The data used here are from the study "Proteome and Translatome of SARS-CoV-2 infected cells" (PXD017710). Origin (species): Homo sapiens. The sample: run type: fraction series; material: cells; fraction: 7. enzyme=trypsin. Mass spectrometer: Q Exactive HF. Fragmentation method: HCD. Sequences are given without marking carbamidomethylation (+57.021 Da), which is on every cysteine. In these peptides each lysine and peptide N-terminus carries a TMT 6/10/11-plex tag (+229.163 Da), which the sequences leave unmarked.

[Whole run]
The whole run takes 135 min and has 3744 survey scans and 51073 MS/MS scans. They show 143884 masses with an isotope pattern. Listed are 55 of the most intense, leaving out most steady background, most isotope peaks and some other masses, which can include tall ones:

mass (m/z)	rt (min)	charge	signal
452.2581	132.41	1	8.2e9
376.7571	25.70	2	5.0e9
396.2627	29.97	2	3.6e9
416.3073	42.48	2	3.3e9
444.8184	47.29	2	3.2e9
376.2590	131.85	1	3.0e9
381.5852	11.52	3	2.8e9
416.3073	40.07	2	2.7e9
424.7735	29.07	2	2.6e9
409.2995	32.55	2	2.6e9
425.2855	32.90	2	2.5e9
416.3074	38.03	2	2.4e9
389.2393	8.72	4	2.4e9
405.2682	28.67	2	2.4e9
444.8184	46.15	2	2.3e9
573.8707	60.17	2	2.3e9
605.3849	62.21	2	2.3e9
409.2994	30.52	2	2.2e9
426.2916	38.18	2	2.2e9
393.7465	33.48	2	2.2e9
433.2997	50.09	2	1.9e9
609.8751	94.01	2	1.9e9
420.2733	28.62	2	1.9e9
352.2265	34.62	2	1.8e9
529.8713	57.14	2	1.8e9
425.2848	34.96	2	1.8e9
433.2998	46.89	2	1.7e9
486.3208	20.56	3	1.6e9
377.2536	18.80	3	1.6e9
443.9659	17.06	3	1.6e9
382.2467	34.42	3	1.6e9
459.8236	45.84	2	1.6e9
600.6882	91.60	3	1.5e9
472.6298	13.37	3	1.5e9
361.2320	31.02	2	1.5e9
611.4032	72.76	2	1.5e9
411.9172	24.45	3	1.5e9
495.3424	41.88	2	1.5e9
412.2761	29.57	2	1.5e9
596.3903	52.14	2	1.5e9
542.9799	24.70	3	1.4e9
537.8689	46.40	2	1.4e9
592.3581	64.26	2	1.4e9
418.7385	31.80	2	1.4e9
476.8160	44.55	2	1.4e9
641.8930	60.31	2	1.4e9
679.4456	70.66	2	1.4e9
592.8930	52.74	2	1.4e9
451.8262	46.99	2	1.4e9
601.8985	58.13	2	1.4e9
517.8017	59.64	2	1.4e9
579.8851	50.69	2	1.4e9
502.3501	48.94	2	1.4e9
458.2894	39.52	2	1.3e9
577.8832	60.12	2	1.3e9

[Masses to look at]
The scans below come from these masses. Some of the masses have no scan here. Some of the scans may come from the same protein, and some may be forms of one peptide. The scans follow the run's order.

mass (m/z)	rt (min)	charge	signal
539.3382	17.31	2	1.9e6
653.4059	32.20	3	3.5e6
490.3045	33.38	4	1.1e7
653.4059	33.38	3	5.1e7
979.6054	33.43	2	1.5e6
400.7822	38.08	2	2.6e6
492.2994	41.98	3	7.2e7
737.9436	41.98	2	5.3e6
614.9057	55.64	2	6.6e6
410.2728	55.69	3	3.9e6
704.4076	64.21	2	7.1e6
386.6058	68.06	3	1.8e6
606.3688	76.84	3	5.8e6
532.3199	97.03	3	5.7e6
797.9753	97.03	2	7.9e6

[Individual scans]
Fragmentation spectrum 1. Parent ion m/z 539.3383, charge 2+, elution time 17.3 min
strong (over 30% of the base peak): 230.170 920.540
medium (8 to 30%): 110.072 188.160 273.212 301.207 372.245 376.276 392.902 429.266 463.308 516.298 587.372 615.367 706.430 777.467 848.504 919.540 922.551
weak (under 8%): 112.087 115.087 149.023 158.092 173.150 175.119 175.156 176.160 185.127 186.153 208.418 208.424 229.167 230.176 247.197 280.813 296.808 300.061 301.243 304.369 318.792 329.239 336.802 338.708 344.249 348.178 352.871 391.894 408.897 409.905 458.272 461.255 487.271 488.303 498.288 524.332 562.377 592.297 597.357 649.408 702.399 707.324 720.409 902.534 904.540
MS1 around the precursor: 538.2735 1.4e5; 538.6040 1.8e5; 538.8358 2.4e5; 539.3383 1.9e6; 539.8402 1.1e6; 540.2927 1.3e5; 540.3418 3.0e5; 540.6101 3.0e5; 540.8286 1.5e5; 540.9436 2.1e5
Call: AAGSVSK [99%]
From: Mitochondrial fission 1 protein (FIS1, Q9Y3D6)
Peak annotations:
* 230.170 = tag ion
* 516.298 = b4
* 301.207 = b1
* 463.308 = y2
* 273.212 = a1
* 376.276 = y1
* 777.467 = y6
* 706.430 = y5
* 429.266 = b3
* 615.367 = b5
* 372.245 = b2
* 587.372 = a5
* 488.303 = a4
* 562.377 = y3
* 344.249 = a2
* 702.399 = b6
* 649.408 = y4
* 597.357 = b5-H2O
* 498.288 = b4-H2O
Further peaks fit a co-eluting peptide: SGSMDPSGAHPSVR [z=3] - y1 175.119, y4 458.272, b3 461.255, b4 592.297, b5 707.324

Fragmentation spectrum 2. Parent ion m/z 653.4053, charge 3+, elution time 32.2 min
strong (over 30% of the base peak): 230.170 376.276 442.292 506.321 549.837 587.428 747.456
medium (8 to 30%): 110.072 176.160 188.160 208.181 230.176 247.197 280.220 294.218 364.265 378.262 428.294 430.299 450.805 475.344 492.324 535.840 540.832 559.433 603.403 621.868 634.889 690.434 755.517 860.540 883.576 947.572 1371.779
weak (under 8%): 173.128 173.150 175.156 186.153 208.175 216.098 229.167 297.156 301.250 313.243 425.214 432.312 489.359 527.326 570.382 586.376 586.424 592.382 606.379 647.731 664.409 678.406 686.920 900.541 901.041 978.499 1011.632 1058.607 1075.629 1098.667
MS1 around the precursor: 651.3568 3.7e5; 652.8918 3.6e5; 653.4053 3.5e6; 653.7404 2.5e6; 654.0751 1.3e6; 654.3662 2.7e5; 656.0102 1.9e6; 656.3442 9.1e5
Call: KPAQQSLGSQVK [99%]
From: Homeobox protein CDX-2 (CDX2, Q99626)
Peak annotations:
* 230.170 = tag ion
* 376.276 = y1
* 747.456 = y5
* 587.428 = b1
* 506.321 = b5++
* 549.837 = b6++
* 442.292 = b4++
* 475.344 = y2
* 690.434 = y4
* 559.433 = a1
* 947.572 = y7
* 540.832 = b6-H2O++
* 1371.779 = y11
* 294.218 = b1++
* 860.540 = y6
* 603.403 = y3
* 634.889 = b8++
* 883.576 = b4
* 378.262 = b3++
* 755.517 = b3
* 606.379 = b7++
* 297.156 = int PAQ
* 647.731 = p-NH3+++
* 586.376 = y3-NH3
* 1098.667 = b6
* 678.406 = b9++
* 1058.607 = y8-NH3
* 1011.632 = b5
* 216.098 = int QS
* 1075.629 = y8
* 425.214 = int PAQQ

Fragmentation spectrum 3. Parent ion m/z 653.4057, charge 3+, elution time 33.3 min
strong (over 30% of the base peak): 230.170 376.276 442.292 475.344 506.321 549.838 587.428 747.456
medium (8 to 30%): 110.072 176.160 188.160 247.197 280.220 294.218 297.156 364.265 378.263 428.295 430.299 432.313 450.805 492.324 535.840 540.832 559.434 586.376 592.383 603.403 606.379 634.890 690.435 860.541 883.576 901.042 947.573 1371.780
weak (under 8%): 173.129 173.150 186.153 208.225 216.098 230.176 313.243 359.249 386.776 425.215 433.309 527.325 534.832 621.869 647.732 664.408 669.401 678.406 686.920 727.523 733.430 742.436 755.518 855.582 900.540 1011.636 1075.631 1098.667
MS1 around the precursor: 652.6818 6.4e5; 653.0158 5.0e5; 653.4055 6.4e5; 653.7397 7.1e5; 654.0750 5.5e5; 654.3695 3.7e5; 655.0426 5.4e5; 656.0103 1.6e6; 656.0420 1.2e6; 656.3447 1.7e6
Same precursor as scan 2. The peaks in common include scan 2's y2, y3, y4, y5, y6, y7, y8 and y11.
Call: KPAQQSLGSQVK [99%]
From: Homeobox protein CDX-2 (CDX2, Q99626)
Peak annotations:
* 230.170 = tag ion
* 376.276 = y1
* 587.428 = b1
* 747.456 = y5
* 506.321 = b5++
* 549.838 = b6++
* 475.344 = y2
* 442.292 = b4++
* 690.435 = y4
* 947.573 = y7
* 540.832 = b6-H2O++
* 559.434 = a1
* 860.541 = y6
* 294.218 = b1++
* 1371.780 = y11
* 883.576 = b4
* 378.263 = b3++
* 603.403 = y3
* 606.379 = b7++
* 634.890 = b8++
* 297.156 = int PAQ
* 586.376 = y3-NH3
* 678.406 = b9++
* 742.436 = b10++
* 1011.636 = b5
* 755.518 = b3
* 216.098 = int QS
* 425.215 = int PAQQ
* 647.732 = p-NH3+++
* 855.582 = a4
* 1075.631 = y8
* 669.401 = b9-H2O++
* 727.523 = a3
* 359.249 = y1-NH3
* 1098.667 = b6
* 733.430 = b10-H2O++

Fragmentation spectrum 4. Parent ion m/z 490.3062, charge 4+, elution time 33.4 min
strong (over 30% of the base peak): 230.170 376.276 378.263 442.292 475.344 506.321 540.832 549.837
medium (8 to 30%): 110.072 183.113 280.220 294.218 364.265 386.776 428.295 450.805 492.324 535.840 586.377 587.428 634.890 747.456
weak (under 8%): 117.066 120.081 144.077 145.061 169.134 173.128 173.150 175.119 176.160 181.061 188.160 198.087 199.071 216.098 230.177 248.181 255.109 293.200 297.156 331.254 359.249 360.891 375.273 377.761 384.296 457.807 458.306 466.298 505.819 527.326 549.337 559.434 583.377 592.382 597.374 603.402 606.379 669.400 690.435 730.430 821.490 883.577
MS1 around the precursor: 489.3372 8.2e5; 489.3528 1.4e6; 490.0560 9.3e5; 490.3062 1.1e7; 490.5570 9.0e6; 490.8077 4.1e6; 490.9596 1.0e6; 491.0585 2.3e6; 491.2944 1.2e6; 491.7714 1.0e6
The same neutral mass as scan 3, at another charge and at about the same time. The peaks in common include scan 3's b6++, b7++, b8++, y1, y2, y3, y4 and y5.
Call: KPAQQSLGSQVK [99%]
From: Homeobox protein CDX-2 (CDX2, Q99626)
Peak annotations:
* 376.276 = y1
* 506.321 = b5++
* 442.292 = b4++
* 549.837 = b6++
* 475.344 = y2
* 378.263 = b3++
* 230.170 = tag ion
* 540.832 = b6-H2O++
* 294.218 = b1++
* 587.428 = b1
* 586.377 = y3-NH3
* 634.890 = b8++
* 747.456 = y5
* 669.400 = b9-H2O++
* 216.098 = int QS
* 603.402 = y3
* 883.577 = b4
* 606.379 = b7++
* 145.061 = int GS
* 597.374 = b7-H2O++
* 297.156 = int PAQ
* 690.435 = y4
* 359.249 = y1-NH3
* 198.087 = int QS-H2O
* 117.066 = int GS-CO
* 559.434 = a1
* 730.430 = y5-NH3

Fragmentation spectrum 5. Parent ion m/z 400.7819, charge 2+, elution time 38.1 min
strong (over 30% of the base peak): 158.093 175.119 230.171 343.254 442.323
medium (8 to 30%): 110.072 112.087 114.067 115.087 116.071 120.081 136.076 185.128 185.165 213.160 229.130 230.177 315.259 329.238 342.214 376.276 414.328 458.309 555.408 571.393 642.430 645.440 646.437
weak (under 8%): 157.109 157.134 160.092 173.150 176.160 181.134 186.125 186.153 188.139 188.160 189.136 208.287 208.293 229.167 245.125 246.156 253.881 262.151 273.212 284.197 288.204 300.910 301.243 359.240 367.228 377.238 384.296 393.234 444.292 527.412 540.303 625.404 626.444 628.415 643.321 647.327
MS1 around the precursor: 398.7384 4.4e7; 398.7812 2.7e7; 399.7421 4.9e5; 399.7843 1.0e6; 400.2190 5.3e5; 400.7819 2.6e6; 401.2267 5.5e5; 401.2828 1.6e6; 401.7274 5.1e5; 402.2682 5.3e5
Call: not identified

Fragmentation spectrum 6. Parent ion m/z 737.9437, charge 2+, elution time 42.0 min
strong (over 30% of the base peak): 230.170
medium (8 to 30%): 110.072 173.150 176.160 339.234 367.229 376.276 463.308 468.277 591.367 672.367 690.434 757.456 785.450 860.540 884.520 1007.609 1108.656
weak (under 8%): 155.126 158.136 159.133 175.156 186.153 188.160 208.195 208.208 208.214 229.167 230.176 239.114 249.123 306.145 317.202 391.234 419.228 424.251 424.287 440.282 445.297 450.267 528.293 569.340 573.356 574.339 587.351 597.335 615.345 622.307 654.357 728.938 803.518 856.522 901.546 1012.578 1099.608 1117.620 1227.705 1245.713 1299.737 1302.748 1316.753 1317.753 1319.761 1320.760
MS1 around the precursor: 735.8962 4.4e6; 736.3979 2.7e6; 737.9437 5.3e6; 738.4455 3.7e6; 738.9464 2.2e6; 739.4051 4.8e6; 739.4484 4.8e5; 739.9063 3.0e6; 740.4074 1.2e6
Call: HTFGLVQSK [99%]
From: Transmembrane protein 205 (TMEM205, Q6UW68)
Peak annotations:
* 230.170 = tag ion
* 367.229 = b1
* 463.308 = y2
* 339.234 = a1
* 785.450 = b5
* 591.367 = y3
* 672.367 = b4
* 690.434 = y4
* 860.540 = y6
* 468.277 = b2
* 376.276 = y1
* 1108.656 = y8
* 110.072 = immonium H
* 757.456 = a5
* 1007.609 = y7
* 884.520 = b6
* 574.339 = y3-NH3
* 615.345 = b3
* 440.282 = a2
* 803.518 = y5
* 587.351 = a3
* 1012.578 = b7
* 306.145 = int TFG
* 597.335 = b3-H2O
* 728.938 = p-H2O++
* 450.267 = b2-H2O
* 856.522 = a6
* 573.356 = y3-H2O
* 419.228 = int TFGL
* 445.297 = y2-H2O
* 249.123 = int TF
* 1099.608 = b8
* 654.357 = b4-H2O

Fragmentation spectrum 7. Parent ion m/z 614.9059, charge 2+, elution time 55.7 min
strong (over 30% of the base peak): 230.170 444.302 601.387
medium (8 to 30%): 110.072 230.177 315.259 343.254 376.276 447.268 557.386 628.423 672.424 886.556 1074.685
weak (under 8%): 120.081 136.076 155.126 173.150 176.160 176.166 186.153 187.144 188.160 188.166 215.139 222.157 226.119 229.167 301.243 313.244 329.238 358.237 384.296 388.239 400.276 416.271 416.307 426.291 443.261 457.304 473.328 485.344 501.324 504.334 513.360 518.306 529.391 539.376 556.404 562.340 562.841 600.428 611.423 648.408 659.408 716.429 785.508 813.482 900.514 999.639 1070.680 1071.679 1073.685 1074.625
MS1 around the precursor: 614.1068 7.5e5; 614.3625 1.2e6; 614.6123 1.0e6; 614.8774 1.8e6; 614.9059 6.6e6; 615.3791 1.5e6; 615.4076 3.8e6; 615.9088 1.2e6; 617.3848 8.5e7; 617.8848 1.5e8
Call: ITIAPQK [99%]
From: Anaphase-promoting complex subunit 1 (ANAPC1, Q9H1A4)
Peak annotations:
* 230.170 = tag ion
* 601.387 = y3
* 444.302 = b2
* 376.276 = y1
* 672.424 = y4
* 343.254 = b1
* 628.423 = b4
* 557.386 = b3
* 315.259 = a1
* 886.556 = y6
* 529.391 = a3
* 504.334 = y2
* 426.291 = b2-H2O
* 539.376 = b3-H2O
* 785.508 = y5
* 226.119 = int PQ
* 416.307 = a2
* 187.144 = int TI-CO
* 600.428 = a4
* 215.139 = int TI

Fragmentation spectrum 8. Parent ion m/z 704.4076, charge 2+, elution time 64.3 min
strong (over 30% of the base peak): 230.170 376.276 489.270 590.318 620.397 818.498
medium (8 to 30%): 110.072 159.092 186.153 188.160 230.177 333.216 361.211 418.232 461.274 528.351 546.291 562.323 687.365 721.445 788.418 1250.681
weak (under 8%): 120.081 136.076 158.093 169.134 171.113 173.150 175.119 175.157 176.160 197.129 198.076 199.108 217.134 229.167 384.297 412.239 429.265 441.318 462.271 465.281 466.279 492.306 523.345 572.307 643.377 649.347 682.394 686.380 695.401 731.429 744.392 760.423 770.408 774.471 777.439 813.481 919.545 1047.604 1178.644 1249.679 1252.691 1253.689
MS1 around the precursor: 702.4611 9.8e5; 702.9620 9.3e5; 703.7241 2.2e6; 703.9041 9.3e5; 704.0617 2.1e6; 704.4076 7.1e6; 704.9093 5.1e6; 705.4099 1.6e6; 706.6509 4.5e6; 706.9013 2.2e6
Call: MGATPTPFK [99%]
From: Tight junction protein 2 (TJP2, Q9UDY2)
Peak annotations:
* 230.170 = tag ion
* 620.397 = y3
* 489.270 = b3
* 376.276 = y1
* 590.318 = b4
* 818.498 = y5
* 418.232 = b2
* 461.274 = a3
* 361.211 = b1
* 333.216 = a1
* 562.323 = a4
* 788.418 = b6
* 687.365 = b5
* 721.445 = y4
* 760.423 = a6
* 572.307 = b4-H2O
* 919.545 = y6
* 523.345 = y2
* 1047.604 = y8
* 199.108 = int TP
* 171.113 = int TP-CO
* 120.081 = immonium F
* 770.408 = b6-H2O
* 695.401 = p-H2O++

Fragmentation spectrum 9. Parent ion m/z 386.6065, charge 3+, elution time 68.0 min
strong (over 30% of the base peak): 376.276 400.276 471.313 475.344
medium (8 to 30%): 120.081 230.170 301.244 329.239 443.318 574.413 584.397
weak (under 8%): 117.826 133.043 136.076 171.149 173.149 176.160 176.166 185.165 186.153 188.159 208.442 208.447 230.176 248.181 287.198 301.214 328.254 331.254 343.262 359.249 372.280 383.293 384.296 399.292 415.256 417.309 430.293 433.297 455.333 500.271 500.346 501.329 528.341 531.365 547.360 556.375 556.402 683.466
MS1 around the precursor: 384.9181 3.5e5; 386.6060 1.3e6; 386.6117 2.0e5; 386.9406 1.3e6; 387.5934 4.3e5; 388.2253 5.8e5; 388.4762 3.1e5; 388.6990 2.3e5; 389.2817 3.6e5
Call: VAAIVVK [99%]
From: Tight junction protein 2 (TJP2, Q9UDY2)
Peak annotations:
* 471.313 = b3
* 376.276 = y1
* 400.276 = b2
* 475.344 = y2
* 584.397 = b4
* 230.170 = tag ion
* 329.239 = b1
* 443.318 = a3
* 301.244 = a1
* 574.413 = y3
* 556.402 = y3-H2O
* 372.280 = a2
* 683.466 = b5
* 359.249 = y1-NH3

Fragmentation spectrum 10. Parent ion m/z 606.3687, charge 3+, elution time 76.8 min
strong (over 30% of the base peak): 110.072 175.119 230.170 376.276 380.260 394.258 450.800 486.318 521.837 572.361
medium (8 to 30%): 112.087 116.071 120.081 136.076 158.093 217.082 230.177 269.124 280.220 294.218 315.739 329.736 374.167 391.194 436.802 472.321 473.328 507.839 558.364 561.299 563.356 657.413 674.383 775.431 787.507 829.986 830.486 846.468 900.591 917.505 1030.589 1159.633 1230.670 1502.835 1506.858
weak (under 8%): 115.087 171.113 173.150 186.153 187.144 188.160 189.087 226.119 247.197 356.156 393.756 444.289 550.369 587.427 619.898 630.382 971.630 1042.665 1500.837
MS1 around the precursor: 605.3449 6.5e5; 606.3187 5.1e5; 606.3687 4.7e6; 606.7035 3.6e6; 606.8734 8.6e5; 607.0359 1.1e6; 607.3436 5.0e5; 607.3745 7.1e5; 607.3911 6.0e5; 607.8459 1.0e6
Call: KAELAATLGLSER [99%]
From: Homeobox protein CDX-2 (CDX2, Q99626)
Peak annotations:
* 394.258 = b3++
* 230.170 = tag ion
* 175.119 = y1
* 486.318 = b5++
* 521.837 = b6++
* 450.800 = b4++
* 572.361 = b7++
* 563.356 = b7-H2O++
* 561.299 = y5
* 657.413 = b9++
* 917.505 = y9
* 846.468 = y8
* 1230.670 = y12
* 674.383 = y6
* 1030.589 = y10
* 158.093 = y1-NH3
* 775.431 = y7
* 294.218 = b1++
* 329.736 = b2++
* 217.082 = int SE
* 374.167 = y3-NH3
* 787.507 = b3
* 1159.633 = y11
* 391.194 = y3
* 112.087 = immonium R-NH3
* 900.591 = b4
* 587.427 = b1
* 971.630 = b5
* 619.898 = b8-H2O++
* 171.113 = int LG
* 189.087 = int SE-CO
* 1042.665 = b6

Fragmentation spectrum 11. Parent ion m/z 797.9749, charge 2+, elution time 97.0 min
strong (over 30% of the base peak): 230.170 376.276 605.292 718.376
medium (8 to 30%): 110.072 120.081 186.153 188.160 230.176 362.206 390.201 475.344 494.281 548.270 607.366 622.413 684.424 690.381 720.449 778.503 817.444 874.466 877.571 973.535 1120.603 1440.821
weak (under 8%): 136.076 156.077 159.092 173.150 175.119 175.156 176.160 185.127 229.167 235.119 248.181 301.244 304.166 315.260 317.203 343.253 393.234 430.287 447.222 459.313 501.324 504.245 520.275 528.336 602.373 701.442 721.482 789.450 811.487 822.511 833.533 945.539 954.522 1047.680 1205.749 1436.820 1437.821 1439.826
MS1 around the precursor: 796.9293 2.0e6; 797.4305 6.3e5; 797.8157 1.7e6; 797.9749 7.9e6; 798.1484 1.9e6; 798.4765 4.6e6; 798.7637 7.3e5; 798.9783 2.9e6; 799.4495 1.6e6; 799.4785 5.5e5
Call: CGTGIVGVFVK [99%]
From: PDZ and LIM domain protein 1 (PDLIM1, O00151)
Peak annotations:
* 230.170 = tag ion
* 376.276 = y1
* 605.292 = b4
* 718.376 = b5
* 874.466 = b7
* 690.381 = a5
* 622.413 = y3
* 778.503 = y5
* 973.535 = b8
* 817.444 = b6
* 362.206 = a1
* 475.344 = y2
* 390.201 = b1
* 877.571 = y6
* 120.081 = immonium F
* 548.270 = b3
* 1120.603 = b9
* 945.539 = a8
* 447.222 = b2
* 520.275 = a3
* 1205.749 = y10
* 789.450 = a6
* 1047.680 = y8
* 721.482 = y4
* 304.166 = int GVF

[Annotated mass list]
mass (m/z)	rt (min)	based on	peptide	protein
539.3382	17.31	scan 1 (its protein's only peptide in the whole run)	AAGSVSK	FIS1 (rests on one peptide)
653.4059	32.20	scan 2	KPAQQSLGSQVK	CDX2
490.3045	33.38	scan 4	KPAQQSLGSQVK	CDX2
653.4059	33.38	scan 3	KPAQQSLGSQVK	CDX2
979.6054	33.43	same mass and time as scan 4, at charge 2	KPAQQSLGSQVK	CDX2
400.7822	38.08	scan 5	unknown	-
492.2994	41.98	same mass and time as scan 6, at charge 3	HTFGLVQSK	TMEM205
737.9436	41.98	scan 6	HTFGLVQSK	TMEM205
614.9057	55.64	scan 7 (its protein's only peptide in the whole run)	ITIAPQK	ANAPC1 (rests on one peptide)
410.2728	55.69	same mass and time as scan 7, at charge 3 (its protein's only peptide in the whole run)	ITIAPQK	ANAPC1 (rests on one peptide)
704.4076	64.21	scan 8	MGATPTPFK	TJP2
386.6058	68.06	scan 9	VAAIVVK	TJP2
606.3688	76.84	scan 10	KAELAATLGLSER	CDX2
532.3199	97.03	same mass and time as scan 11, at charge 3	CGTGIVGVFVK	PDLIM1
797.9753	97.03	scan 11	CGTGIVGVFVK	PDLIM1

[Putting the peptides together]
- Scans 2, 3, 4 and 10: 2 peptides of Homeobox protein CDX-2 (CDX2, Q99626). These scans cover residues 171-182 and 216-228 of its 313 residues.
- Scans 8 and 9: 2 peptides of Tight junction protein 2 (TJP2, Q9UDY2). These scans cover residues 111-117 and 452-460 of its 1190 residues.